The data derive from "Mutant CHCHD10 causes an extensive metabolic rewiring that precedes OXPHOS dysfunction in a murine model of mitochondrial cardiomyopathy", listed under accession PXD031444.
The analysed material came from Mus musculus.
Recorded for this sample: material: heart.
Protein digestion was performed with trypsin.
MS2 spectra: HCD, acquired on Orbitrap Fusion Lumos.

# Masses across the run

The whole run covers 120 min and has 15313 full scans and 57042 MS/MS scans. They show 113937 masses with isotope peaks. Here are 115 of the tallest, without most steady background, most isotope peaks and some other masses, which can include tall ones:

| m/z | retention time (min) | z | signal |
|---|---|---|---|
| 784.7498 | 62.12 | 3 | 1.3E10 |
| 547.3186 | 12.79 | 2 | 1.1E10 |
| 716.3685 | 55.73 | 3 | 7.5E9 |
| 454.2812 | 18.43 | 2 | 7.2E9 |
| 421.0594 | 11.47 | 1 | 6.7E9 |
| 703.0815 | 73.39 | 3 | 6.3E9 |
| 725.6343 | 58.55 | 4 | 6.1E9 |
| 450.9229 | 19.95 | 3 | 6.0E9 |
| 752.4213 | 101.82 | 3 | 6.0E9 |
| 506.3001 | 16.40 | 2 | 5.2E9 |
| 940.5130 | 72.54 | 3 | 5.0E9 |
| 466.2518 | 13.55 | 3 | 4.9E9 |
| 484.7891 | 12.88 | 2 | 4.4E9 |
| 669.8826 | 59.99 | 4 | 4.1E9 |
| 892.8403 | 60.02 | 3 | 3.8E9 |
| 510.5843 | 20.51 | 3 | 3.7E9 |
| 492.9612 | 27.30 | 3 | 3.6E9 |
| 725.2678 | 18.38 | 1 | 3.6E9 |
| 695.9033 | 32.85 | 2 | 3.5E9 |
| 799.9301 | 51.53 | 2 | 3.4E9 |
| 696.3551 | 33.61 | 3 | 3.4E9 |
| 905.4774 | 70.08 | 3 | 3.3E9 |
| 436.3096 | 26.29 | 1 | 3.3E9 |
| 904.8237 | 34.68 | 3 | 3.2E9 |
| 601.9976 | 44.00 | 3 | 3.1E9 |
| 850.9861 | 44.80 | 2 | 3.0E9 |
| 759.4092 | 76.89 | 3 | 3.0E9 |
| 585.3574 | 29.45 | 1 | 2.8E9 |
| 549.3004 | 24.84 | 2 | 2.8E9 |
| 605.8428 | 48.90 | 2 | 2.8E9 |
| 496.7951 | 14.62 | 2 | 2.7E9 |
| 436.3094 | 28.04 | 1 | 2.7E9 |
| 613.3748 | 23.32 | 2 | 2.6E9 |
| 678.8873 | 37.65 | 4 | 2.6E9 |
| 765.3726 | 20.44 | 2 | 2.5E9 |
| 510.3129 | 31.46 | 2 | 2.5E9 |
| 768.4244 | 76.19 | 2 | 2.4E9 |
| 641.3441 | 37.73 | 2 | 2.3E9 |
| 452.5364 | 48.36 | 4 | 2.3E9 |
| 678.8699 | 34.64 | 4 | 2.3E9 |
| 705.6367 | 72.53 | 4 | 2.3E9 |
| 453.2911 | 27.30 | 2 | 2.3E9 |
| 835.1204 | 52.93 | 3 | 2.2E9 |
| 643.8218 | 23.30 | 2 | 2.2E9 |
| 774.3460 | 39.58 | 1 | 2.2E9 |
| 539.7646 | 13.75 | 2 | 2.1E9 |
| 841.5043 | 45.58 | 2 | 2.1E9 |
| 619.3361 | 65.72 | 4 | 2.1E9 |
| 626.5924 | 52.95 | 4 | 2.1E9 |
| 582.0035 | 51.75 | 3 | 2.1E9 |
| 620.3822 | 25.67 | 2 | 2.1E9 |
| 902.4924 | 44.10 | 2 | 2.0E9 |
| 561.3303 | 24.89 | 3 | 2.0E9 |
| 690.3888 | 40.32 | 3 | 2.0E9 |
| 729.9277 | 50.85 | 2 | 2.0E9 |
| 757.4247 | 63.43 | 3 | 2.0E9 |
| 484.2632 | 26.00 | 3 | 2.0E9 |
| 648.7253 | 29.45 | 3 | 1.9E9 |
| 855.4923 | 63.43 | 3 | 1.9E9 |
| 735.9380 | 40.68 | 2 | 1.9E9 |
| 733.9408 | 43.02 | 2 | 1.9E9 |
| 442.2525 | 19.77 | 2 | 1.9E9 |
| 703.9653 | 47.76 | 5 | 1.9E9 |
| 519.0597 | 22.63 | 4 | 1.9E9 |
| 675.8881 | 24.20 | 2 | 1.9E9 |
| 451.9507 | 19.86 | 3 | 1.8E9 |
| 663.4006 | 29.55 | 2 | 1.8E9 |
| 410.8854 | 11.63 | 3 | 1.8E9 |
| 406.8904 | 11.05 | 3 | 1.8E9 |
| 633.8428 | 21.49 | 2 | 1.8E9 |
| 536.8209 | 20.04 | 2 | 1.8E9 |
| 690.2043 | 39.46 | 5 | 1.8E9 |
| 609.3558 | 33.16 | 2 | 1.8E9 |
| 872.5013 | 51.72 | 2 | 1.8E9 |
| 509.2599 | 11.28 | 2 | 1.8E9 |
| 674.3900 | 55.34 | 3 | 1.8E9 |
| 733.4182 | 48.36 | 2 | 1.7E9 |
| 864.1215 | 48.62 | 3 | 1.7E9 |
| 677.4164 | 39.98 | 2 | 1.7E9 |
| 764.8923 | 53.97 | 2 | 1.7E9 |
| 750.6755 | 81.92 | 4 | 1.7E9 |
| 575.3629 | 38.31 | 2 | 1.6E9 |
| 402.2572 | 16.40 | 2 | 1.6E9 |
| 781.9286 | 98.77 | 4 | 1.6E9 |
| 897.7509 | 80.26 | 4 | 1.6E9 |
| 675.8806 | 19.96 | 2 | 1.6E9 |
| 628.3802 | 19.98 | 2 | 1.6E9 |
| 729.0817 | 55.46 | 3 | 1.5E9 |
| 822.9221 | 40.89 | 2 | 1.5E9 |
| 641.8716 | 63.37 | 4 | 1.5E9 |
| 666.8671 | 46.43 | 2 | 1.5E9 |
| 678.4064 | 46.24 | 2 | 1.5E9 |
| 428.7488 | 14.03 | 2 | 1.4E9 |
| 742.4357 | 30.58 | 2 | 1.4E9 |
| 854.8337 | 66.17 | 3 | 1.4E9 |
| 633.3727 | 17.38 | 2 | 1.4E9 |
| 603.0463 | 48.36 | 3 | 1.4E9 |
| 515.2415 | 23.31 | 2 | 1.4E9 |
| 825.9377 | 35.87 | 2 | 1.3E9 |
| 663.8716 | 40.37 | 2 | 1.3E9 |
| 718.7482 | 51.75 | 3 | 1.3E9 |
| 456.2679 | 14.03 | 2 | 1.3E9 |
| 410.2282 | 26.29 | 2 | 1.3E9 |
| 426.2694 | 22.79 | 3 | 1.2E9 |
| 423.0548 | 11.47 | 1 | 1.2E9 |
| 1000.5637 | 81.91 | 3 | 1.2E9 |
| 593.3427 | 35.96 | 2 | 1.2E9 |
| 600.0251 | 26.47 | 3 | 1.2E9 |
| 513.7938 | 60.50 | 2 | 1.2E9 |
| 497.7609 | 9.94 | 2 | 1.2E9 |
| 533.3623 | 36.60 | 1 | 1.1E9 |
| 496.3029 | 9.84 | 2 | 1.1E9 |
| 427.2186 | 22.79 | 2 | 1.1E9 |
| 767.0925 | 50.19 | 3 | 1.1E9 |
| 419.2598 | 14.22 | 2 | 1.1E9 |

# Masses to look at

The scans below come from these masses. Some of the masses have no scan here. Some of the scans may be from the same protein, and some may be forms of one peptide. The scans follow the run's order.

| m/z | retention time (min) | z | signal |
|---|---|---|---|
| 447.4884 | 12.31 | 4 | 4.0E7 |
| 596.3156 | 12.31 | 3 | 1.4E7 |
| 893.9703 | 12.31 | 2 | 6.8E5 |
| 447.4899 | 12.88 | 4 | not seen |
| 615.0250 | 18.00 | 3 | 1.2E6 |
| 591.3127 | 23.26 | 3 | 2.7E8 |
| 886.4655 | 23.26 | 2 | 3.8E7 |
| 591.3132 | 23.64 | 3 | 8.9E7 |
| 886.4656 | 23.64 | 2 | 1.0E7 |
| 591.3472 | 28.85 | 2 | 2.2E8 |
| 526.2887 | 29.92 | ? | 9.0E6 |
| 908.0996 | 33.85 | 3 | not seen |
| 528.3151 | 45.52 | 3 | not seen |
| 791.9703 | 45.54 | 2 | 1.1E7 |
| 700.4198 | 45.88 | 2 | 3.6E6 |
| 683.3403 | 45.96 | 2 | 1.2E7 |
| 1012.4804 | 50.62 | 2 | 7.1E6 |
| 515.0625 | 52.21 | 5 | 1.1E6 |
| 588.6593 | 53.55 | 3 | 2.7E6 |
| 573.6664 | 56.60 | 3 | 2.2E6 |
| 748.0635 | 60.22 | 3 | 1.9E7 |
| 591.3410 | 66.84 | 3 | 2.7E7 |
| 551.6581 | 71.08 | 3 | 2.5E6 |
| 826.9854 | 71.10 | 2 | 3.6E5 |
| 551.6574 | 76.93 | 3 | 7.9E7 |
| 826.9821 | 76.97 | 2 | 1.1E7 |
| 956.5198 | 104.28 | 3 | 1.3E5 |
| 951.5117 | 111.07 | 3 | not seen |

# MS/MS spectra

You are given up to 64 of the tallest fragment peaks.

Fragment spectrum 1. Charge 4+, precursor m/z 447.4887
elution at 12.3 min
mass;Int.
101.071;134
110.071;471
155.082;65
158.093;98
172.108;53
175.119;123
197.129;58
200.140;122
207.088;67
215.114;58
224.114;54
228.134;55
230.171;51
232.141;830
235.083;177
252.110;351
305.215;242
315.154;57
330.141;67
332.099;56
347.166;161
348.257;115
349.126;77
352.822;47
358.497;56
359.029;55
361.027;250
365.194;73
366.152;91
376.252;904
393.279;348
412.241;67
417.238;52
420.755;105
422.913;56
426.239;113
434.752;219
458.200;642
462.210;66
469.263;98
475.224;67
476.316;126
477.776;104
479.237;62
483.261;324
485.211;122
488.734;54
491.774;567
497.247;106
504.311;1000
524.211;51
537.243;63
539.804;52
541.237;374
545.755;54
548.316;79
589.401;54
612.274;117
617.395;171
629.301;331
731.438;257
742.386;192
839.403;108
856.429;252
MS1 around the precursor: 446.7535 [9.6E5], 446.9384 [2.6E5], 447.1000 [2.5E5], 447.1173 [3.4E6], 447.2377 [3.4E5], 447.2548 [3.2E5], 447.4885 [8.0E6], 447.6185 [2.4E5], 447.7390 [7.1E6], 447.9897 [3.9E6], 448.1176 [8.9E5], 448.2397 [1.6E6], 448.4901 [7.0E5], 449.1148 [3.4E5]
First choice: (tmtpro)-AQINHNIAM(ox)QNGR, probability 0.99
Protein: Myozenin-2 (Myoz2, Q9JJW5)
Fragment annotation: [(175.119, "y1+"), (232.141, "y2+"), (376.252, "b1+"), (504.311, "b2+"), (617.395, "b3+"), (731.438, "b4+"), (434.752, "b5++"), (491.774, "b6++"), (548.316, "b7++"), (158.093, "y1-NH3+"), (215.114, "y2-NH3+"), (426.239, "b5-NH3++"), (483.261, "b6-NH3++"), (539.804, "b7-NH3++"), (348.257, "a1+"), (476.316, "a2+"), (589.401, "a3+"), (200.140, "internal IN-CO"), (224.114, "internal NH-CO"), (228.134, "internal IN"), (252.110, "internal NH"), (365.194, "internal INH"), (366.152, "internal NHN"), (479.237, "internal INHN"), (101.071, "imm. Q"), (110.071, "imm. H"), (305.215, "tag ion")]

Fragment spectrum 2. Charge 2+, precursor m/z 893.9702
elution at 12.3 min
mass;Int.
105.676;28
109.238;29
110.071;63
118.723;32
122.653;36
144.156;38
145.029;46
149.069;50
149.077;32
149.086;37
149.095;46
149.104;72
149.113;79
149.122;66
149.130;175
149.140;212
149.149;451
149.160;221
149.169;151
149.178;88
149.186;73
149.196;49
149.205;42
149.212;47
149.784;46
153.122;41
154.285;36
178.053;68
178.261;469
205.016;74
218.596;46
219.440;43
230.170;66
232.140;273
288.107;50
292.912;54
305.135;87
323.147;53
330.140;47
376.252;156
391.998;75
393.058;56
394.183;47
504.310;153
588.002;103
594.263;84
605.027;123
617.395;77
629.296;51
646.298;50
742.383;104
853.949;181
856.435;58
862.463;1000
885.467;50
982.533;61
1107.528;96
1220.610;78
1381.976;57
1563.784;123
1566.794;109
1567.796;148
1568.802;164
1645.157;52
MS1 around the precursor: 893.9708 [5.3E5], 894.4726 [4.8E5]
The same neutral mass as scan 1, at another charge and at about the same time. The peaks in common include scan 1's b1+, b2+, b3+ and y2+.
First choice: (tmtpro)-AQINHNIAM(ox)QNGR, probability 0.90
Protein: Myozenin-2 (Myoz2, Q9JJW5)
Fragment annotation: [(232.140, "y2+"), (376.252, "b1+"), (504.310, "b2+"), (617.395, "b3+"), (982.533, "b6+"), (110.071, "imm. H")]

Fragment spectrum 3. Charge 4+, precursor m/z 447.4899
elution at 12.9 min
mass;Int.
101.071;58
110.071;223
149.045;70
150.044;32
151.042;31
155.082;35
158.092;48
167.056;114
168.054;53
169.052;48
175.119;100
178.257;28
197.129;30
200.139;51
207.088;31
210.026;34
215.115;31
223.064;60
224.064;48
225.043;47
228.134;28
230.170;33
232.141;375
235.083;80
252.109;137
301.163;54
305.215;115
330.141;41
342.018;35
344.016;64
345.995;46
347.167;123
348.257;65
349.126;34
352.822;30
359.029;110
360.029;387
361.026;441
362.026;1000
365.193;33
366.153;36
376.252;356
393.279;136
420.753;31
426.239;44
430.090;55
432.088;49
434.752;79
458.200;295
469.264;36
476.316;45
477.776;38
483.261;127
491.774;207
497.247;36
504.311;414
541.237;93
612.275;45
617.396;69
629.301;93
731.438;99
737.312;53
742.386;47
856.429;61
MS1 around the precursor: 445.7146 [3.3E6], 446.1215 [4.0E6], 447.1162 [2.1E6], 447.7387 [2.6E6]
Same neutral mass as scan 2, in a different charge state. Shared peaks include that scan's b1+, b2+, b3+ and y2+.
First choice: (tmtpro)-AQINHNIAM(ox)QNGR, probability 0.99
Protein: Myozenin-2 (Myoz2, Q9JJW5)
Fragment annotation: [(175.119, "y1+"), (232.141, "y2+"), (376.252, "b1+"), (504.311, "b2+"), (617.396, "b3+"), (731.438, "b4+"), (434.752, "b5++"), (491.774, "b6++"), (158.092, "y1-NH3+"), (215.115, "y2-NH3+"), (426.239, "b5-NH3++"), (483.261, "b6-NH3++"), (348.257, "a1+"), (476.316, "a2+"), (365.193, "internal INH"), (366.153, "internal NHN"), (101.071, "imm. Q"), (110.071, "imm. H"), (305.215, "tag ion")]

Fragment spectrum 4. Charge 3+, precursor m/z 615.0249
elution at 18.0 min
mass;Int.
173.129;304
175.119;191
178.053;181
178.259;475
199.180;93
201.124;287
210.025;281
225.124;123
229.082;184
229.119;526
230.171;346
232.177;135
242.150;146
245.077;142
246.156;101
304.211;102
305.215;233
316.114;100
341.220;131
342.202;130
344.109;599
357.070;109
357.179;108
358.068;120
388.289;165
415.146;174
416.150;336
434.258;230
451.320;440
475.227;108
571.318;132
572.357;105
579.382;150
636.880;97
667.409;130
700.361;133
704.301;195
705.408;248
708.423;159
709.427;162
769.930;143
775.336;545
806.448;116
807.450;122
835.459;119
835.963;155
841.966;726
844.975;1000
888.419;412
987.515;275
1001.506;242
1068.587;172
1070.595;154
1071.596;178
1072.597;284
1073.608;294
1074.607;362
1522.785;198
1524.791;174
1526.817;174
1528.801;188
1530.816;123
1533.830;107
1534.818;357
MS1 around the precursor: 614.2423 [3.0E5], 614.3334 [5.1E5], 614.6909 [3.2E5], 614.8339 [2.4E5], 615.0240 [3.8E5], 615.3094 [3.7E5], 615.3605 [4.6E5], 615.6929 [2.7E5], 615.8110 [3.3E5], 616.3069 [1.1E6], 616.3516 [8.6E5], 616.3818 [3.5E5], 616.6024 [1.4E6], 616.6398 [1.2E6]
First choice: (tmtpro)-EHEEMK(tmtpro)K(tmtpro), probability 0.90
Protein: a variant or close relative of Palmdelphin (Palmd, Q9JHU2)
Fragment annotation: [(451.320, "y1+"), (572.357, "y4++"), (636.880, "y5++"), (705.408, "y6++"), (434.258, "b1+"), (571.318, "b2+"), (700.361, "b3+"), (305.215, "tag ion")]

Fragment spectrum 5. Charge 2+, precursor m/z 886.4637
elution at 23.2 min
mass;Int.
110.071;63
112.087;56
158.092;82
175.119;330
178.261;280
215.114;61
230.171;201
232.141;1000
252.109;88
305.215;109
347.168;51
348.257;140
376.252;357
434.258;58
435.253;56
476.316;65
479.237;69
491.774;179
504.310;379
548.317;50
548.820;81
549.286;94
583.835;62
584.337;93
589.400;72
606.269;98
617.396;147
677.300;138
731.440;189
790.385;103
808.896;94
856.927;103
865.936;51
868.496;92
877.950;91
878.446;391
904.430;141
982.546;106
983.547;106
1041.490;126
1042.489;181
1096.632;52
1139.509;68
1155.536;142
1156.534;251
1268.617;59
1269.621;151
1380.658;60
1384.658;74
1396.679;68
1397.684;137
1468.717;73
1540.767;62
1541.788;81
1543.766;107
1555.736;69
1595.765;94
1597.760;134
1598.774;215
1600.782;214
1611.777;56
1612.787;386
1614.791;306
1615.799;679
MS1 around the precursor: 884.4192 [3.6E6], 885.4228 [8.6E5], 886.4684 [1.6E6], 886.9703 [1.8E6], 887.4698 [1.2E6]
Against scan 1, this peptide measures about 15.01 Da lighter. Recurring here: scan 1's b1+, b2+, b3+, b4+, b6++, b7++, y1+ and y2+.
First choice: (tmtpro)-AQINHNIAMQN(deam)GR, probability 0.99
Protein: Myozenin-2 (Myoz2, Q9JJW5)
Fragment annotation: [(175.119, "y1+"), (232.141, "y2+"), (347.168, "y3+"), (606.269, "y5+"), (677.300, "y6+"), (790.385, "y7+"), (904.430, "y8+"), (1041.490, "y9+"), (1155.536, "y10+"), (1268.617, "y11+"), (1396.679, "y12+"), (376.252, "b1+"), (504.310, "b2+"), (617.396, "b3+"), (731.440, "b4+"), (868.496, "b5+"), (982.546, "b6+"), (491.774, "b6++"), (548.317, "b7++"), (583.835, "b8++"), (158.092, "y1-NH3+"), (215.114, "y2-NH3+"), (348.257, "a1+"), (476.316, "a2+"), (589.400, "a3+"), (877.950, "p-NH3++"), (252.109, "internal NH"), (479.237, "internal INHN"), (110.071, "imm. H"), (112.087, "imm. R-NH3"), (305.215, "tag ion"), (983.547, "b6+ iso1")]

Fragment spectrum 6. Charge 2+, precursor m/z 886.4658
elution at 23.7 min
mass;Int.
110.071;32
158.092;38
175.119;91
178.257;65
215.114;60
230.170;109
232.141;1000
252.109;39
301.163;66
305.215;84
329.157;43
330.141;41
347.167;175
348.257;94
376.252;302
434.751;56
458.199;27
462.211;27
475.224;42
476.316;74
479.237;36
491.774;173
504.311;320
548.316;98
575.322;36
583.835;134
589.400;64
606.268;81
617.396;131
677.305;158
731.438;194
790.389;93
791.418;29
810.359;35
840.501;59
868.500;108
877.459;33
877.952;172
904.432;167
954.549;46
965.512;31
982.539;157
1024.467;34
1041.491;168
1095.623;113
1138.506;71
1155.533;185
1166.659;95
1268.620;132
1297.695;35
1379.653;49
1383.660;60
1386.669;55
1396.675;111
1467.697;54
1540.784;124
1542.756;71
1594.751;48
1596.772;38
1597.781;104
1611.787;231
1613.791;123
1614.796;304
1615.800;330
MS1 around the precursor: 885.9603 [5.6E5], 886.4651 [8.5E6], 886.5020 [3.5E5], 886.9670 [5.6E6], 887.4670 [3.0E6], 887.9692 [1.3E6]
The same precursor as scan 5. The peaks in common include scan 5's y5+, y6+, y7+, y8+, y9+, y10+, y11+ and y12+.
First choice: (tmtpro)-AQINHNIAMQN(deam)GR, probability 0.99
Protein: Myozenin-2 (Myoz2, Q9JJW5)
Fragment annotation: [(175.119, "y1+"), (232.141, "y2+"), (347.167, "y3+"), (475.224, "y4+"), (606.268, "y5+"), (677.305, "y6+"), (790.389, "y7+"), (904.432, "y8+"), (1041.491, "y9+"), (1155.533, "y10+"), (1268.620, "y11+"), (1396.675, "y12+"), (376.252, "b1+"), (504.311, "b2+"), (617.396, "b3+"), (731.438, "b4+"), (868.500, "b5+"), (982.539, "b6+"), (491.774, "b6++"), (1095.623, "b7+"), (548.316, "b7++"), (1166.659, "b8+"), (583.835, "b8++"), (1297.695, "b9+"), (1540.784, "b11+"), (158.092, "y1-NH3+"), (215.114, "y2-NH3+"), (329.157, "y3-H2O+"), (330.141, "y3-NH3+"), (458.199, "y4-NH3+"), (1024.467, "y9-NH3+"), (1138.506, "y10-NH3+"), (1379.653, "y12-NH3+"), (965.512, "b6-NH3+"), (575.322, "b8-NH3++"), (348.257, "a1+"), (476.316, "a2+"), (589.400, "a3+"), (840.501, "a5+"), (954.549, "a6+"), (877.459, "p-H2O++"), (877.952, "p-NH3++"), (252.109, "internal NH"), (479.237, "internal INHN"), (110.071, "imm. H"), (305.215, "tag ion")]

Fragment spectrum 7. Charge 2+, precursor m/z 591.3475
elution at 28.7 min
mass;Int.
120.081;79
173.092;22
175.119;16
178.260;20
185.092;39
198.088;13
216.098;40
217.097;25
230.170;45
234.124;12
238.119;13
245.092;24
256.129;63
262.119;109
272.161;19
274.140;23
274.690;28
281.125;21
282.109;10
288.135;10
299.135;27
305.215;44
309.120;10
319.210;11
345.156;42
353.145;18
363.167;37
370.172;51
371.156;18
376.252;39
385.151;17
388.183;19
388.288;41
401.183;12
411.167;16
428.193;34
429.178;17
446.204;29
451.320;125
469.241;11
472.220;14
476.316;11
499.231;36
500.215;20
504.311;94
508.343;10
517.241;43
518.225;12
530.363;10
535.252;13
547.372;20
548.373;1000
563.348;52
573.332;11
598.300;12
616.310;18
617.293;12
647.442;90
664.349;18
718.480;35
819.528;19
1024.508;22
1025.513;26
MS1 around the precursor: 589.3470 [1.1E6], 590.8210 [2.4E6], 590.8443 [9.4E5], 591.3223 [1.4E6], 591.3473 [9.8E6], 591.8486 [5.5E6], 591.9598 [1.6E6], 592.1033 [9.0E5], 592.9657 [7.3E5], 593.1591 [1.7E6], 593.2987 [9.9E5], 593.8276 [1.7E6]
First choice: FNTTAVPK(tmtpro), probability 0.99
Protein: Myozenin-2 (Myoz2, Q9JJW5)
Fragment annotation: [(451.320, "y1+"), (548.373, "y2+"), (647.442, "y3+"), (718.480, "y4+"), (819.528, "y5+"), (262.119, "b2+"), (363.167, "b3+"), (535.252, "b5+"), (530.363, "y2-H2O+"), (245.092, "b2-NH3+"), (345.156, "b3-H2O+"), (446.204, "b4-H2O+"), (517.241, "b5-H2O+"), (518.225, "b5-NH3+"), (616.310, "b6-H2O+"), (617.293, "b6-NH3+"), (234.124, "a2+"), (173.092, "internal TA"), (198.088, "internal NT-H2O"), (216.098, "internal NT"), (256.129, "internal TTA-H2O"), (272.161, "internal TAV"), (274.140, "internal TTA"), (388.183, "internal NTTA"), (120.081, "imm. F"), (305.215, "tag ion")]

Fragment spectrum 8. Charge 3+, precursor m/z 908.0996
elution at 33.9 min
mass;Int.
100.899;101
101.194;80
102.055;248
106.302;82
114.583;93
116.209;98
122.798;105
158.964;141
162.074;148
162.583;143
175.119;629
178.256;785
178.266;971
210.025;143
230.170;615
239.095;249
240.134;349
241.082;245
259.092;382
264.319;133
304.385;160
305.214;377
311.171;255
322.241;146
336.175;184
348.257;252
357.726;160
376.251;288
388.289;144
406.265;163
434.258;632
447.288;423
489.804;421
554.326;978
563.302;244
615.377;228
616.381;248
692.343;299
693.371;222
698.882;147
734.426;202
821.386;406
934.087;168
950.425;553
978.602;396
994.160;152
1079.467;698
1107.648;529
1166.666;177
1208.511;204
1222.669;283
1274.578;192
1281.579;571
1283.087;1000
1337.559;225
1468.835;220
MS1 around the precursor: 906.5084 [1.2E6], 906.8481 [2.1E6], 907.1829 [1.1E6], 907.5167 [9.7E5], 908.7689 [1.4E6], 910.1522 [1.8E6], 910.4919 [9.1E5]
First choice: (tmtpro)-EEEEEEEEYDEGSNLK(tmtpro)R, probability 0.99
Protein: Malectin (Mlec, Q6ZQI3)
Fragment annotation: [(175.119, "y1+"), (978.602, "y6+"), (489.804, "y6++"), (1107.648, "y7+"), (554.326, "y7++"), (1222.669, "y8+"), (693.371, "y9++"), (434.258, "b1+"), (563.302, "b2+"), (692.343, "b3+"), (821.386, "b4+"), (950.425, "b5+"), (1079.467, "b6+"), (1208.511, "b7+"), (1337.559, "b8+"), (1274.578, "b16++"), (406.265, "a1+"), (102.055, "imm. E"), (305.214, "tag ion")]

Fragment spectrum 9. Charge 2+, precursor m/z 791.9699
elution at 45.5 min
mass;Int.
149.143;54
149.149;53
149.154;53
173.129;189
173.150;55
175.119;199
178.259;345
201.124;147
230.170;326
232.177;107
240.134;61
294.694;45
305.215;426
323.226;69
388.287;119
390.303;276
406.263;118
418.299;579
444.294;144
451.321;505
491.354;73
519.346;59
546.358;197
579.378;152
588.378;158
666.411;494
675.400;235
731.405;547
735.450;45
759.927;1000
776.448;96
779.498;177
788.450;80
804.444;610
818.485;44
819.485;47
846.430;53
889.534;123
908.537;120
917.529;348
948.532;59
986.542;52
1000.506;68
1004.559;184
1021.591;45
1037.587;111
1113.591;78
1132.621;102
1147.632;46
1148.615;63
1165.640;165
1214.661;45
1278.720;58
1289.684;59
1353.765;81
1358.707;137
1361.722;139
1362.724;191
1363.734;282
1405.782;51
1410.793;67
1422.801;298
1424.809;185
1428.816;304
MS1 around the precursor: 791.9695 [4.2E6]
First choice: (tmtpro)-IQEEISQK(tmtpro), probability 0.99
Protein: Palmdelphin (Palmd, Q9JHU2)
Fragment annotation: [(451.321, "y1+"), (579.378, "y2+"), (666.411, "y3+"), (779.498, "y4+"), (908.537, "y5+"), (1037.587, "y6+"), (1165.640, "y7+"), (418.299, "b1+"), (546.358, "b2+"), (675.400, "b3+"), (804.444, "b4+"), (917.529, "b5+"), (1004.559, "b6+"), (1132.621, "b7+"), (1147.632, "y7-H2O+"), (1148.615, "y7-NH3+"), (986.542, "b6-H2O+"), (390.303, "a1+"), (776.448, "a4+"), (889.534, "a5+"), (305.215, "tag ion")]

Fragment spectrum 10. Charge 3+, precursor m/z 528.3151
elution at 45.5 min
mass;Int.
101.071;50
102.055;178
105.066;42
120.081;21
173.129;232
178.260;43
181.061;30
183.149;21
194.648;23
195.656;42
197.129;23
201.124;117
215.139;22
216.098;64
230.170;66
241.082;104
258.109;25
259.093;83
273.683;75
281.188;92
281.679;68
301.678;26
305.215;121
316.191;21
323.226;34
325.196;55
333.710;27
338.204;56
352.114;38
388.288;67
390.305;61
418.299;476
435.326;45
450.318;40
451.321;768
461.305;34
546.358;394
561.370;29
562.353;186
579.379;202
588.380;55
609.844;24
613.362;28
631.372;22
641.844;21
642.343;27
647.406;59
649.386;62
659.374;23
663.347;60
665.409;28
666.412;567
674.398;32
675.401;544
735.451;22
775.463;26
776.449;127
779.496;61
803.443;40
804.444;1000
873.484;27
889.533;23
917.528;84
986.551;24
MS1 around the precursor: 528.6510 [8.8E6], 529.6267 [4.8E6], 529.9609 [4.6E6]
Same neutral mass as scan 9, in a different charge state and at about the same time. The peaks in common include scan 9's b2+, b3+, b4+, b5+, y1+, y2+, y3+ and y4+.
First choice: (tmtpro)-IQEEISQK(tmtpro), probability 0.99
Protein: Palmdelphin (Palmd, Q9JHU2)
Fragment annotation: [(451.321, "y1+"), (579.379, "y2+"), (666.412, "y3+"), (333.710, "y3++"), (779.496, "y4+"), (418.299, "b1+"), (546.358, "b2+"), (675.401, "b3+"), (804.444, "b4+"), (917.528, "b5+"), (561.370, "y2-H2O+"), (562.353, "y2-NH3+"), (281.679, "y2-NH3++"), (649.386, "y3-NH3+"), (325.196, "y3-NH3++"), (986.551, "b6-H2O+"), (390.305, "a1+"), (647.406, "a3+"), (776.449, "a4+"), (889.533, "a5+"), (173.129, "internal IS-CO"), (201.124, "internal IS"), (216.098, "internal SQ"), (241.082, "internal EE-H2O"), (258.109, "internal QE"), (259.093, "internal EE"), (101.071, "imm. Q"), (102.055, "imm. E"), (305.215, "tag ion")]

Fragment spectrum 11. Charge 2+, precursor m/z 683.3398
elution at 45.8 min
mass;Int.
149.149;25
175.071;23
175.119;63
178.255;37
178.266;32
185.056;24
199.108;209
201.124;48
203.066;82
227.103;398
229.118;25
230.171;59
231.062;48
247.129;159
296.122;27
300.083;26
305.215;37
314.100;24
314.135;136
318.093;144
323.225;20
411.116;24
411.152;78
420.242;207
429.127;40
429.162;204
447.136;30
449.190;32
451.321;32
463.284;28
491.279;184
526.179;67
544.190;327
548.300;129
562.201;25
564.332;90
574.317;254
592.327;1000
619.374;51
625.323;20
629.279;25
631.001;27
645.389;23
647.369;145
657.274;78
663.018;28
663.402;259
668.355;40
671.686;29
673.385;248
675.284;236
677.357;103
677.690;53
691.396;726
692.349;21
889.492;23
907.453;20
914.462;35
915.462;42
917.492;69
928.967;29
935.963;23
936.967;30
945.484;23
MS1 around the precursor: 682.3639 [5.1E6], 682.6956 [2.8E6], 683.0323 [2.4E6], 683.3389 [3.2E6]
First choice: (tmtpro)-DATVPESDDL, probability 0.99
Protein: Myozenin-2 (Myoz2, Q9JJW5)
Fragment annotation: [(247.129, "y2+"), (449.190, "y4+"), (675.284, "y6+"), (420.242, "b1+"), (491.279, "b2+"), (592.327, "b3+"), (691.396, "b4+"), (917.492, "b6+"), (229.118, "y2-H2O+"), (657.274, "y6-H2O+"), (574.317, "b3-H2O+"), (673.385, "b4-H2O+"), (463.284, "a2+"), (564.332, "a3+"), (663.402, "a4+"), (889.492, "a6+"), (175.071, "internal SD-CO"), (185.056, "internal SD-H2O"), (199.108, "internal PE-CO"), (201.124, "internal TV"), (203.066, "internal SD"), (227.103, "internal PE"), (231.062, "internal DD"), (296.122, "internal PES-H2O"), (300.083, "internal SDD-H2O"), (314.135, "internal PES"), (318.093, "internal SDD"), (429.162, "internal PESD"), (447.136, "internal ESDD"), (544.190, "internal PESDD"), (305.215, "tag ion")]

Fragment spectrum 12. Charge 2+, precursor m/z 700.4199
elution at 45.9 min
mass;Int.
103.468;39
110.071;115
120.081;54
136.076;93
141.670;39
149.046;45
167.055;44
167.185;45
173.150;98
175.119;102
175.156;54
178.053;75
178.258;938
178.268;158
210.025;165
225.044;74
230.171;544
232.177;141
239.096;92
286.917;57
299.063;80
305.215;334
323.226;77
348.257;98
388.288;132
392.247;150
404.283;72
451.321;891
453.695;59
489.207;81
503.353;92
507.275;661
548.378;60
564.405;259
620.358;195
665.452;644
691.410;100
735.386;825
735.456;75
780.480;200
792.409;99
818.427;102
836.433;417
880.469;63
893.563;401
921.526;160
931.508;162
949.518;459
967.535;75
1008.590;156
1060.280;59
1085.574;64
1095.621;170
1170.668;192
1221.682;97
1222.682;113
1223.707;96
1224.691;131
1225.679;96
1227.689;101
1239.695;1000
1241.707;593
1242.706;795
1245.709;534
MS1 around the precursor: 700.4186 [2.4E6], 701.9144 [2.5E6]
First choice: (tmtpro)-SDLDTLK(tmtpro), probability 0.99
Protein: Triokinase/FMN cyclase (Tkfc, Q8VC30) (or a close relative)
Fragment annotation: [(451.321, "y1+"), (564.405, "y2+"), (665.452, "y3+"), (780.480, "y4+"), (893.563, "y5+"), (1008.590, "y6+"), (392.247, "b1+"), (507.275, "b2+"), (620.358, "b3+"), (735.386, "b4+"), (836.433, "b5+"), (949.518, "b6+"), (818.427, "b5-H2O+"), (931.508, "b6-H2O+"), (921.526, "a6+"), (691.410, "p-H2O++"), (305.215, "tag ion")]

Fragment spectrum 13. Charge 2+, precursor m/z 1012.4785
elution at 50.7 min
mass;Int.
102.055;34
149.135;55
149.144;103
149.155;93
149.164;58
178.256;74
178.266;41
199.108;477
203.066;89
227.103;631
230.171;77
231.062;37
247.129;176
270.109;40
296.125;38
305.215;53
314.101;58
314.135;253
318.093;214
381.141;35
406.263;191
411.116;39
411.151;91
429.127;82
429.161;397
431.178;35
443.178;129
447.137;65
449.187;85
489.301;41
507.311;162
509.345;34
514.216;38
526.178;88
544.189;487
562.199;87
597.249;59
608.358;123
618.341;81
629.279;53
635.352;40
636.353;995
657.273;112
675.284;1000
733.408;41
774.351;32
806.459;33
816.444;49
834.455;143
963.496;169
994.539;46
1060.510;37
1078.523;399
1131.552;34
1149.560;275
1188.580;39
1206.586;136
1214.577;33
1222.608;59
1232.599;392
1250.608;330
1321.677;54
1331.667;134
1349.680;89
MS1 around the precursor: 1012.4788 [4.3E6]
Compared with scan 11, this peptide measures about 658.28 Da heavier. Recurring here: scan 11's y2+, y4+ and y6+. Moved by the same mass: that scan's b1+ to 1078.523 (b7+ here), b2+ to 1149.560 (b8+ here), b3+ to 1250.608 (b9+ here), b4+ to 1349.680 (b10+ here).
First choice: (tmtpro)-TTEPTEDATVPESDDL, probability 0.99
Protein: Myozenin-2 (Myoz2, Q9JJW5)
Fragment annotation: [(247.129, "y2+"), (449.187, "y4+"), (675.284, "y6+"), (774.351, "y7+"), (406.263, "b1+"), (507.311, "b2+"), (636.353, "b3+"), (733.408, "b4+"), (834.455, "b5+"), (963.496, "b6+"), (1078.523, "b7+"), (1149.560, "b8+"), (1250.608, "b9+"), (1349.680, "b10+"), (431.178, "y4-H2O+"), (657.273, "y6-H2O+"), (489.301, "b2-H2O+"), (618.341, "b3-H2O+"), (816.444, "b5-H2O+"), (1060.510, "b7-H2O+"), (1131.552, "b8-H2O+"), (1232.599, "b9-H2O+"), (1331.667, "b10-H2O+"), (608.358, "a3+"), (806.459, "a5+"), (1222.608, "a9+"), (1321.677, "a10+"), (199.108, "internal PT"), (203.066, "internal SD"), (227.103, "internal EP"), (231.062, "internal DD"), (296.125, "internal PES-H2O"), (314.135, "internal PES"), (318.093, "internal SDD"), (429.161, "internal PESD"), (443.178, "internal PTED"), (447.137, "internal ESDD"), (514.216, "internal PTEDA"), (544.189, "internal PESDD"), (102.055, "imm. E"), (305.215, "tag ion")]

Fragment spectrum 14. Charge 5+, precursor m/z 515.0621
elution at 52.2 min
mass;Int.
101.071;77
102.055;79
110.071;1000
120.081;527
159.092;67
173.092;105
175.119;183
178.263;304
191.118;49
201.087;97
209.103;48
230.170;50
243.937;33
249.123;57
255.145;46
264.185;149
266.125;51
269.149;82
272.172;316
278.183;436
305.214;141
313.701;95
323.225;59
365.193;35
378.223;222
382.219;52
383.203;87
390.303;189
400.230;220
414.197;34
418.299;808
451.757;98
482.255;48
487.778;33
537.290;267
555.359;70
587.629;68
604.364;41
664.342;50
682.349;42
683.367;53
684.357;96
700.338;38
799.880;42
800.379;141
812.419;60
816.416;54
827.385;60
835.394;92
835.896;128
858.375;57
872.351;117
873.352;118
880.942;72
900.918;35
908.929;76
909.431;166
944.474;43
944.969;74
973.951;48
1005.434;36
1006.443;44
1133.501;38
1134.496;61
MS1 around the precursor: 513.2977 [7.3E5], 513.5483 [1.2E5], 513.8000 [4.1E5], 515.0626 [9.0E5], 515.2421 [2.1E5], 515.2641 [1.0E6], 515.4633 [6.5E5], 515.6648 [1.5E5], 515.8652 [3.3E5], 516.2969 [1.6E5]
First choice: (tmtpro)-LHAEFAAERDWEQFHQPR, probability 0.99
Protein: dCTP pyrophosphatase 1 (Dctpp1, Q9QY93)
Fragment annotation: [(175.119, "y1+"), (272.172, "y2+"), (400.230, "y3+"), (537.290, "y4+"), (269.149, "y4++"), (684.357, "y5+"), (812.419, "y6+"), (799.880, "y12++"), (835.394, "y13++"), (908.929, "y14++"), (418.299, "b1+"), (555.359, "b2+"), (278.183, "b2++"), (313.701, "b3++"), (378.223, "b4++"), (451.757, "b5++"), (482.255, "b10+++"), (944.474, "b13++"), (255.145, "y2-NH3+"), (382.219, "y3-H2O+"), (383.203, "y3-NH3+"), (390.303, "a1+"), (173.092, "internal AE-CO"), (201.087, "internal AE"), (209.103, "internal HA"), (266.125, "internal HQ"), (101.071, "imm. Q"), (102.055, "imm. E"), (110.071, "imm. H"), (120.081, "imm. F"), (159.092, "imm. W"), (305.214, "tag ion"), (835.896, "y13++ iso1"), (944.969, "b13++ iso1")]

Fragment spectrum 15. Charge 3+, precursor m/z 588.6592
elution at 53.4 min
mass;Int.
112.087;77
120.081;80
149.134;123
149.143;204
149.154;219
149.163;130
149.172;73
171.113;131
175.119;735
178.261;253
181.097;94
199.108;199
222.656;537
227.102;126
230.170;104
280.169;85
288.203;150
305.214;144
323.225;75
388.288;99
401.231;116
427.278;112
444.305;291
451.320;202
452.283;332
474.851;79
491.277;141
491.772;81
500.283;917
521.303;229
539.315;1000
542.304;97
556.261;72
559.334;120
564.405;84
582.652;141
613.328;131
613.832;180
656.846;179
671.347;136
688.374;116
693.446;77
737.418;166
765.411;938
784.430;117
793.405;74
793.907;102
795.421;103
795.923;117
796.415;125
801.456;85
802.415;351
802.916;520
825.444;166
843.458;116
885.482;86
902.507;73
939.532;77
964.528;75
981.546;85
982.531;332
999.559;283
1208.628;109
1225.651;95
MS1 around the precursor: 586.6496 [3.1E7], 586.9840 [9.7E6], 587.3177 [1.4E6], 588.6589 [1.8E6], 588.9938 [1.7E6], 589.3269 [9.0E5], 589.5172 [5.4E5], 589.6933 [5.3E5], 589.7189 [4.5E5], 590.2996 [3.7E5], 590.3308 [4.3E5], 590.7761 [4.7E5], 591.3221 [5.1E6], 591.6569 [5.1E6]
First choice: (tmtpro)-FSPEPTLEDIRR, probability 0.99
Protein: dCTP pyrophosphatase 1 (Dctpp1, Q9QY93)
Fragment annotation: [(175.119, "y1+"), (444.305, "y3+"), (222.656, "y3++"), (559.334, "y4+"), (280.169, "y4++"), (688.374, "y5+"), (801.456, "y6+"), (401.231, "y6++"), (902.507, "y7+"), (999.559, "y8+"), (500.283, "y8++"), (1225.651, "y10+"), (613.328, "y10++"), (656.846, "y11++"), (452.283, "b1+"), (539.315, "b2+"), (765.411, "b4+"), (795.421, "b11++"), (427.278, "y3-NH3+"), (542.304, "y4-NH3+"), (671.347, "y5-NH3+"), (784.430, "y6-NH3+"), (885.482, "y7-NH3+"), (981.546, "y8-H2O+"), (982.531, "y8-NH3+"), (491.277, "y8-H2O++"), (491.772, "y8-NH3++"), (1208.628, "y10-NH3+"), (521.303, "b2-H2O+"), (737.418, "a4+"), (582.652, "p-H2O+++"), (171.113, "internal PT-CO"), (181.097, "internal PT-H2O"), (199.108, "internal PT"), (227.102, "internal PE"), (556.261, "internal PTLED"), (112.087, "imm. R-NH3"), (120.081, "imm. F"), (305.214, "tag ion"), (613.832, "y10++ iso1"), (795.923, "b11++ iso1")]

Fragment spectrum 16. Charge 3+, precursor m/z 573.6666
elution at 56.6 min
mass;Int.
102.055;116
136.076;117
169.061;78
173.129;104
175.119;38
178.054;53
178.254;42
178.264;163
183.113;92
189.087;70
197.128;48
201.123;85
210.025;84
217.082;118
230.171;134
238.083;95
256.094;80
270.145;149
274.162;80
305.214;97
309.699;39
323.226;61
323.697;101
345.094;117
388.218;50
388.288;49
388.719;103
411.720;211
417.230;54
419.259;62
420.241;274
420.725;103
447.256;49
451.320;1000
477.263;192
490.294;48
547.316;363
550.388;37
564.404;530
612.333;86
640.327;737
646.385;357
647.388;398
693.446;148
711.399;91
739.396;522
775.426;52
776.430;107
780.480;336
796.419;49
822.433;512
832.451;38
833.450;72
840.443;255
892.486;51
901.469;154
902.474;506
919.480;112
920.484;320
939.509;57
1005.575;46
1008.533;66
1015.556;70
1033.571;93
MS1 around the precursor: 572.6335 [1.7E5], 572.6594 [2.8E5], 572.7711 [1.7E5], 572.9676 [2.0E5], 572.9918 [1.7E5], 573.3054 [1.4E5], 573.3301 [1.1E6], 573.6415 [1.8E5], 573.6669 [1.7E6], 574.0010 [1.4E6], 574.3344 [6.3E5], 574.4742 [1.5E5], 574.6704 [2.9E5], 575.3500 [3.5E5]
First choice: (tmtpro)-N(deam)GYVTVSEIK(tmtpro), probability 0.99
Protein: Vacuolar-sorting protein SNF8 (Snf8, Q9CZ28)
Fragment annotation: [(451.320, "y1+"), (564.404, "y2+"), (693.446, "y3+"), (780.480, "y4+"), (420.241, "b1+"), (477.263, "b2+"), (640.327, "b3+"), (739.396, "b4+"), (840.443, "b5+"), (939.509, "b6+"), (822.433, "b5-H2O+"), (1008.533, "b7-H2O+"), (612.333, "a3+"), (711.399, "a4+"), (173.129, "internal VT-CO"), (183.113, "internal VT-H2O"), (189.087, "internal SE-CO"), (201.123, "internal VT"), (217.082, "internal SE"), (102.055, "imm. E"), (136.076, "imm. Y"), (305.214, "tag ion")]

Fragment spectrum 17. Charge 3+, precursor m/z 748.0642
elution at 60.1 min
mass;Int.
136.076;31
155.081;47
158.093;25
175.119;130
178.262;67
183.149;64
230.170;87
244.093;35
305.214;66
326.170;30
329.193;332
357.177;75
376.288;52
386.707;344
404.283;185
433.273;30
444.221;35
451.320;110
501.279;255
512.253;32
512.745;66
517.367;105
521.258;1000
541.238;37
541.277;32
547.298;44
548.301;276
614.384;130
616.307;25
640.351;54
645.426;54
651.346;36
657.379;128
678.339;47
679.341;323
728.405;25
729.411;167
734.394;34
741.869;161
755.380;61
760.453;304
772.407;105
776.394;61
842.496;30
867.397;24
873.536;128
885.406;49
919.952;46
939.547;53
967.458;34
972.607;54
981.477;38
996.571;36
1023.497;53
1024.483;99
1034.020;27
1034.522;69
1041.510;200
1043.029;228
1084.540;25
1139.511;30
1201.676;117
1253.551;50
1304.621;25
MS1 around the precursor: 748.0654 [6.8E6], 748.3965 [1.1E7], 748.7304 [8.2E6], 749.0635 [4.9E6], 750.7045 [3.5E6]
First choice: (tmtpro)-VLQDLVNDGPDDRPAGTR, probability 0.99
Protein: PDZ and LIM domain protein 3 (Pdlim3, O70209)
Fragment annotation: [(175.119, "y1+"), (501.279, "y5+"), (657.379, "y6+"), (329.193, "y6++"), (772.407, "y7+"), (386.707, "y7++"), (444.221, "y8++"), (1041.510, "y10+"), (521.258, "y10++"), (741.869, "y14++"), (919.952, "y17++"), (404.283, "b1+"), (517.367, "b2+"), (645.426, "b3+"), (760.453, "b4+"), (873.536, "b5+"), (972.607, "b6+"), (1201.676, "b8+"), (158.093, "y1-NH3+"), (640.351, "y6-NH3+"), (755.380, "y7-NH3+"), (967.458, "y9-NH3+"), (1023.497, "y10-H2O+"), (1024.483, "y10-NH3+"), (512.253, "y10-H2O++"), (512.745, "y10-NH3++"), (1139.511, "y11-NH3+"), (1253.551, "y12-NH3+"), (376.288, "a1+"), (155.081, "internal GP"), (244.093, "internal QD"), (357.177, "internal LQD"), (305.214, "tag ion")]
Probably mixed in: (tmtpro)-QDMPPPGGYGPIDYK(tmtpro) [z=3] - y1+ 451.320, b2+ 548.301, y2+ 614.384, b3+ 679.341, y3+ 729.411, b4+ 776.394, y4+ 842.496, y5+ 939.547, y6+ 996.571, b8+ 1084.540, b10+ 1304.621

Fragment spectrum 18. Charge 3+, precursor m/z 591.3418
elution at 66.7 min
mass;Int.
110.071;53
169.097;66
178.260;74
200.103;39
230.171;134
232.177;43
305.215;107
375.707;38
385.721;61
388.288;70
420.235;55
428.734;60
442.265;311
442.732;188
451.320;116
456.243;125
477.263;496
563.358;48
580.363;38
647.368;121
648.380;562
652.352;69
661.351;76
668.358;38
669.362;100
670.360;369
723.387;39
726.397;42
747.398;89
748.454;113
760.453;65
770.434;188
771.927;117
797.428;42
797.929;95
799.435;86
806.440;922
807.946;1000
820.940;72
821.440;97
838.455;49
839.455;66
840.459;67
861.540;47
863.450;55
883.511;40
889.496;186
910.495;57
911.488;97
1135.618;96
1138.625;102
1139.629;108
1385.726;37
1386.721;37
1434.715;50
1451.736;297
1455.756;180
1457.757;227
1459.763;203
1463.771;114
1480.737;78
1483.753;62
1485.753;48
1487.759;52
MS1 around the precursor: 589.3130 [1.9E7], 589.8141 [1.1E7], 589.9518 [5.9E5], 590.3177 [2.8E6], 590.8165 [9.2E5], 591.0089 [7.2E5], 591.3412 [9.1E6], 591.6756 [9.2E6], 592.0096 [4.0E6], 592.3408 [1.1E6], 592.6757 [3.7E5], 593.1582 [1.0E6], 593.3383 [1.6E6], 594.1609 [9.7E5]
First choice: unidentified

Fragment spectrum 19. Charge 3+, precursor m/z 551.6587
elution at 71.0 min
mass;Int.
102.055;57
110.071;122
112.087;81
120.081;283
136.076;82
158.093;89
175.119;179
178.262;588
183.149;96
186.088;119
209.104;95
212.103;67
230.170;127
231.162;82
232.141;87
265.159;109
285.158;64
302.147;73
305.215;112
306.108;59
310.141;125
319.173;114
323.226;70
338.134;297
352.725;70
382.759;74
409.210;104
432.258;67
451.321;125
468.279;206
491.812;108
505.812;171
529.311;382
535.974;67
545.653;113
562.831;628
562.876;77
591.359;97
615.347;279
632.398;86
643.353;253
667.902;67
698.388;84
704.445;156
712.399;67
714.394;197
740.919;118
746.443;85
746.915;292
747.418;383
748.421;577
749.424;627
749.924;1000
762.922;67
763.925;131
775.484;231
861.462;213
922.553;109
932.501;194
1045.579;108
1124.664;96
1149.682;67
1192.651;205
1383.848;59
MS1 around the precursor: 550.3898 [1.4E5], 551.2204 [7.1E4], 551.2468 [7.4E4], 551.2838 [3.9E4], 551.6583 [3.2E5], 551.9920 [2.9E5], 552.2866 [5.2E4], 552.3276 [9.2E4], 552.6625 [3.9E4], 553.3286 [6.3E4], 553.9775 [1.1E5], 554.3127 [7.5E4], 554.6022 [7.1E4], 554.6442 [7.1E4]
First choice: (tmtpro)-RFLAFANPLSGR, probability 0.99
Protein: Myozenin-2 (Myoz2, Q9JJW5)
Fragment annotation: [(175.119, "y1+"), (232.141, "y2+"), (319.173, "y3+"), (432.258, "y4+"), (529.311, "y5+"), (265.159, "y5++"), (643.353, "y6+"), (714.394, "y7+"), (861.462, "y8+"), (932.501, "y9+"), (1045.579, "y10+"), (1192.651, "y11+"), (231.162, "b1++"), (505.812, "b6++"), (1124.664, "b7+"), (562.831, "b7++"), (667.902, "b9++"), (158.093, "y1-NH3+"), (302.147, "y3-NH3+"), (591.359, "b2-NH3+"), (704.445, "b3-NH3+"), (352.725, "b3-NH3++"), (775.484, "b4-NH3+"), (922.553, "b5-NH3+"), (545.653, "p-H2O+++"), (112.087, "imm. R-NH3"), (120.081, "imm. F"), (305.215, "tag ion")]

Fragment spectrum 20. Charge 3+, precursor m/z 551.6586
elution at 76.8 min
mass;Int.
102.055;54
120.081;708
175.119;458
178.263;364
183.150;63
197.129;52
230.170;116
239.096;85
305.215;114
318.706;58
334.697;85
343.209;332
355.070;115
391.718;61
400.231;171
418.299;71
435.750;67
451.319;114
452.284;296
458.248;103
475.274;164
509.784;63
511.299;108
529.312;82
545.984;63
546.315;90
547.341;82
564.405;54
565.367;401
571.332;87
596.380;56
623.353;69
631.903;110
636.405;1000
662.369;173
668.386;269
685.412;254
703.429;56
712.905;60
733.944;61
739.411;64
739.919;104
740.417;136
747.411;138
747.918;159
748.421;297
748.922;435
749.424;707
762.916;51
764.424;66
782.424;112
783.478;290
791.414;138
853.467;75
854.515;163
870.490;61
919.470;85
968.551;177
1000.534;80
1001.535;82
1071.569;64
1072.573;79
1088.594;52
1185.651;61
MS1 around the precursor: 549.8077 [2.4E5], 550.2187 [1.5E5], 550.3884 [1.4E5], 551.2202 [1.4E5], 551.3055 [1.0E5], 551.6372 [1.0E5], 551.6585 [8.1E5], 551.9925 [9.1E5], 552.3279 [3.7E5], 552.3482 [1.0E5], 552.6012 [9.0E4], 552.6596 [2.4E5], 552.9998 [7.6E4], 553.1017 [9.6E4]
First choice: (tmtpro)-FLAFANPLSGRR, probability 0.99
Protein: Myozenin-2 (Myoz2, Q9JJW5)
Fragment annotation: [(175.119, "y1+"), (475.274, "y4+"), (685.412, "y6+"), (343.209, "y6++"), (400.231, "y7++"), (870.490, "y8+"), (435.750, "y8++"), (1088.594, "y10+"), (452.284, "b1+"), (565.367, "b2+"), (636.405, "b3+"), (783.478, "b4+"), (854.515, "b5+"), (968.551, "b6+"), (458.248, "y4-NH3+"), (571.332, "y5-NH3+"), (668.386, "y6-NH3+"), (334.697, "y6-NH3++"), (782.424, "y7-NH3+"), (391.718, "y7-NH3++"), (853.467, "y8-NH3+"), (1000.534, "y9-NH3+"), (1071.569, "y10-NH3+"), (545.984, "p-NH3+++"), (511.299, "internal PLSGR"), (120.081, "imm. F"), (305.215, "tag ion"), (546.315, "p-NH3+++ iso1"), (1001.535, "y9-NH3+ iso1"), (1072.573, "y10-NH3+ iso1")]

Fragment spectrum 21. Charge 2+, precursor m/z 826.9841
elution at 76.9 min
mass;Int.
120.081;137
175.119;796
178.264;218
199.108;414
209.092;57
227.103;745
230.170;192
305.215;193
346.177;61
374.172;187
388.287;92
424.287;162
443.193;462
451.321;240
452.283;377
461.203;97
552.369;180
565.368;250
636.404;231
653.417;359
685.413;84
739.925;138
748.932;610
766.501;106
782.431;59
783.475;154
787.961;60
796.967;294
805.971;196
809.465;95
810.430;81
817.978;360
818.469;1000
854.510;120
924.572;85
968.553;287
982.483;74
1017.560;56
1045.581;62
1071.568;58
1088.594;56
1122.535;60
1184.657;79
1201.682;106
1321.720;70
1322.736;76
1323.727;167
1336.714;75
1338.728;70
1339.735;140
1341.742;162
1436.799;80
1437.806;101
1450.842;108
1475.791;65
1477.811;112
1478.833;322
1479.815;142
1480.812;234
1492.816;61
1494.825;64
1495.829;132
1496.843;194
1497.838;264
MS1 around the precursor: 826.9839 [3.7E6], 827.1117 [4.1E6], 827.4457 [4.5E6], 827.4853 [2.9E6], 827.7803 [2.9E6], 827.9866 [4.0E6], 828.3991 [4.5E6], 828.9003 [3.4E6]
Same neutral mass as scan 20, in a different charge state and at about the same time. Shared peaks include scan 20's b2+, b3+, b4+, b5+, b6+, y1+, y6+ and y10+.
First choice: (tmtpro)-FLAFANPLSGRR, probability 0.99
Protein: Myozenin-2 (Myoz2, Q9JJW5)
Fragment annotation: [(175.119, "y1+"), (685.413, "y6+"), (1017.560, "y9+"), (1088.594, "y10+"), (1201.682, "y11+"), (452.283, "b1+"), (565.368, "b2+"), (636.404, "b3+"), (783.475, "b4+"), (854.510, "b5+"), (968.553, "b6+"), (1322.736, "b10+"), (1478.833, "b11+"), (739.925, "b11++"), (782.431, "y7-NH3+"), (1071.568, "y10-NH3+"), (1184.657, "y11-NH3+"), (424.287, "a1+"), (1450.842, "a11+"), (817.978, "p-H2O++"), (818.469, "p-NH3++"), (120.081, "imm. F"), (305.215, "tag ion")]

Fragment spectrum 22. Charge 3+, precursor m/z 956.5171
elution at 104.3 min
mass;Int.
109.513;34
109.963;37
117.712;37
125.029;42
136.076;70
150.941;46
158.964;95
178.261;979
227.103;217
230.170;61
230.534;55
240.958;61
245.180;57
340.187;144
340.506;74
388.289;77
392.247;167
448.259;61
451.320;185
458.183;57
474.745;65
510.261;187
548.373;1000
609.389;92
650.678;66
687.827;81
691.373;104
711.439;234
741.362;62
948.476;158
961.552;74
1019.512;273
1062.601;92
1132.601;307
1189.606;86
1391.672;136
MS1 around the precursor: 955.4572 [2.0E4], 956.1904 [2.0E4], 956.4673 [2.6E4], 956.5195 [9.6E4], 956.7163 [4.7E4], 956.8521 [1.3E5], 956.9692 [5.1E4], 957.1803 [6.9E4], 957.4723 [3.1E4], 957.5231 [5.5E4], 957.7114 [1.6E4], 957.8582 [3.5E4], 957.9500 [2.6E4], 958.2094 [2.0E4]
First choice: (tmtpro)-SPW(ox)EQAIGSDPELLEALYPK(tmtpro), probability 0.50 or (tmtpro)-SP(ox)WEQAIGSDPELLEALYPK(tmtpro), probability 0.25
The peaks do not settle the modification site.
Protein: Myozenin-2 (Myoz2, Q9JJW5), if the peptide is right
Fragment annotation for the leading candidate: [(451.320, "y1+"), (548.373, "y2+"), (711.439, "y3+"), (392.247, "b1+"), (691.373, "b3+"), (948.476, "b5+"), (1019.512, "b6+"), (1132.601, "b7+"), (1189.606, "b8+"), (1391.672, "b10+"), (227.103, "internal PE"), (340.187, "internal PEL"), (741.362, "internal PW(ox)EQAI"), (136.076, "imm. Y")]

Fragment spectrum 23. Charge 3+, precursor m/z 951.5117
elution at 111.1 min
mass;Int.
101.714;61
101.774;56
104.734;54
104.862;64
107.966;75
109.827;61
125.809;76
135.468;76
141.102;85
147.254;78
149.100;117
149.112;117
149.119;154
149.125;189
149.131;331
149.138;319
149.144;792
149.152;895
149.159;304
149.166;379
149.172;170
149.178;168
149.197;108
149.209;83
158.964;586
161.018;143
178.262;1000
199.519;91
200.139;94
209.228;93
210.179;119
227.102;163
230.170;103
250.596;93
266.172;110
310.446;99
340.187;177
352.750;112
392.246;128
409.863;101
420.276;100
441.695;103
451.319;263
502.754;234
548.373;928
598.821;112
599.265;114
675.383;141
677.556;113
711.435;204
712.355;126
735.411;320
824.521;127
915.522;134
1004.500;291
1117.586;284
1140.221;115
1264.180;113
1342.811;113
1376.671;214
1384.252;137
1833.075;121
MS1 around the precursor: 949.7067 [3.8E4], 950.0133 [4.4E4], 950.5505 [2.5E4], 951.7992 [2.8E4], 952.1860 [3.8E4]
First choice: (tmtpro)-SPWEQ(deam)AIGSDPELLEALYPK(tmtpro), probability 0.85
Protein: Myozenin-2 (Myoz2, Q9JJW5)
Fragment annotation: [(451.319, "y1+"), (548.373, "y2+"), (711.435, "y3+"), (824.521, "y4+"), (392.246, "b1+"), (675.383, "b3+"), (1004.500, "b6+"), (1117.586, "b7+"), (1376.671, "b10+"), (340.187, "internal PEL")]

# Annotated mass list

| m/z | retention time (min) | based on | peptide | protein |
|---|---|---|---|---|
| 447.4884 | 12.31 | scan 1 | (tmtpro)-AQINHNIAM(ox)QNGR | Myoz2 |
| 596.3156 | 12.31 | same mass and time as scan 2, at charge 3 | (tmtpro)-AQINHNIAM(ox)QNGR | Myoz2 |
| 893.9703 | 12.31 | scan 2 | (tmtpro)-AQINHNIAM(ox)QNGR | Myoz2 |
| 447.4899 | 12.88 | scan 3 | (tmtpro)-AQINHNIAM(ox)QNGR | Myoz2 |
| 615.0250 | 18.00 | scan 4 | (tmtpro)-EHEEMK(tmtpro)K(tmtpro) | a variant or close relative of Palmd |
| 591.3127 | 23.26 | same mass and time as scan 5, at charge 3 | (tmtpro)-AQINHNIAMQN(deam)GR | Myoz2 |
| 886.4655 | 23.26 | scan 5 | (tmtpro)-AQINHNIAMQN(deam)GR | Myoz2 |
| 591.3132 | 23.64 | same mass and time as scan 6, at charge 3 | (tmtpro)-AQINHNIAMQN(deam)GR | Myoz2 |
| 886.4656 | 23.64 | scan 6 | (tmtpro)-AQINHNIAMQN(deam)GR | Myoz2 |
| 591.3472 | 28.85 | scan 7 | FNTTAVPK(tmtpro) | Myoz2 |
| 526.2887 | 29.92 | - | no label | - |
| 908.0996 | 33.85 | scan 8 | (tmtpro)-EEEEEEEEYDEGSNLK(tmtpro)R | Mlec |
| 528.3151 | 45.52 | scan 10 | (tmtpro)-IQEEISQK(tmtpro) | Palmd |
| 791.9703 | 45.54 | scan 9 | (tmtpro)-IQEEISQK(tmtpro) | Palmd |
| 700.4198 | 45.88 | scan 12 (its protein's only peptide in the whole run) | (tmtpro)-SDLDTLK(tmtpro) | Tkfc (or a close relative) (rests on one peptide) |
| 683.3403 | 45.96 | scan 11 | (tmtpro)-DATVPESDDL | Myoz2 |
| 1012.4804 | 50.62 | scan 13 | (tmtpro)-TTEPTEDATVPESDDL | Myoz2 |
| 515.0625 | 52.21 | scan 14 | (tmtpro)-LHAEFAAERDWEQFHQPR | Dctpp1 |
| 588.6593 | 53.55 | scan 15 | (tmtpro)-FSPEPTLEDIRR | Dctpp1 |
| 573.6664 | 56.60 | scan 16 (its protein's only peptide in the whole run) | (tmtpro)-N(deam)GYVTVSEIK(tmtpro) | Snf8 (rests on one peptide) |
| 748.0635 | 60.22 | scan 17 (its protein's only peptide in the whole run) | (tmtpro)-VLQDLVNDGPDDRPAGTR | Pdlim3 (rests on one peptide) |
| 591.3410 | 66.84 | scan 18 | no label | - |
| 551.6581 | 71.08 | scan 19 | (tmtpro)-RFLAFANPLSGR | Myoz2 |
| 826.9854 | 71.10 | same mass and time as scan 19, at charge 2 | (tmtpro)-RFLAFANPLSGR | Myoz2 |
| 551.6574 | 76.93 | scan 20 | (tmtpro)-FLAFANPLSGRR | Myoz2 |
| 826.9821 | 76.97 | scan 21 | (tmtpro)-FLAFANPLSGRR | Myoz2 |
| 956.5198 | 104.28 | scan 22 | (tmtpro)-SPW(ox)EQAIGSDPELLEALYPK(tmtpro) (uncertain) | Myoz2, if the peptide is right |
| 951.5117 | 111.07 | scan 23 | (tmtpro)-SPWEQ(deam)AIGSDPELLEALYPK(tmtpro) | Myoz2 |

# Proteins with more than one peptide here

- Scans 1, 2, 3, 5, 6, 7, 11, 13, 19, 20, 21 and 23: 7 peptides of Myozenin-2 (Myoz2, Q9JJW5). These scans cover residues 79-91, 139-146, 150-169, 218-230 and 249-264 of its 264 residues. Scan 22 may belong here too.
- Scans 4, 9 and 10: 2 peptides of Palmdelphin (Palmd, Q9JHU2) or of its close relatives.
- Scans 14 and 15: 2 peptides of dCTP pyrophosphatase 1 (Dctpp1, Q9QY93). These scans cover residues 25-54 of its 170 residues.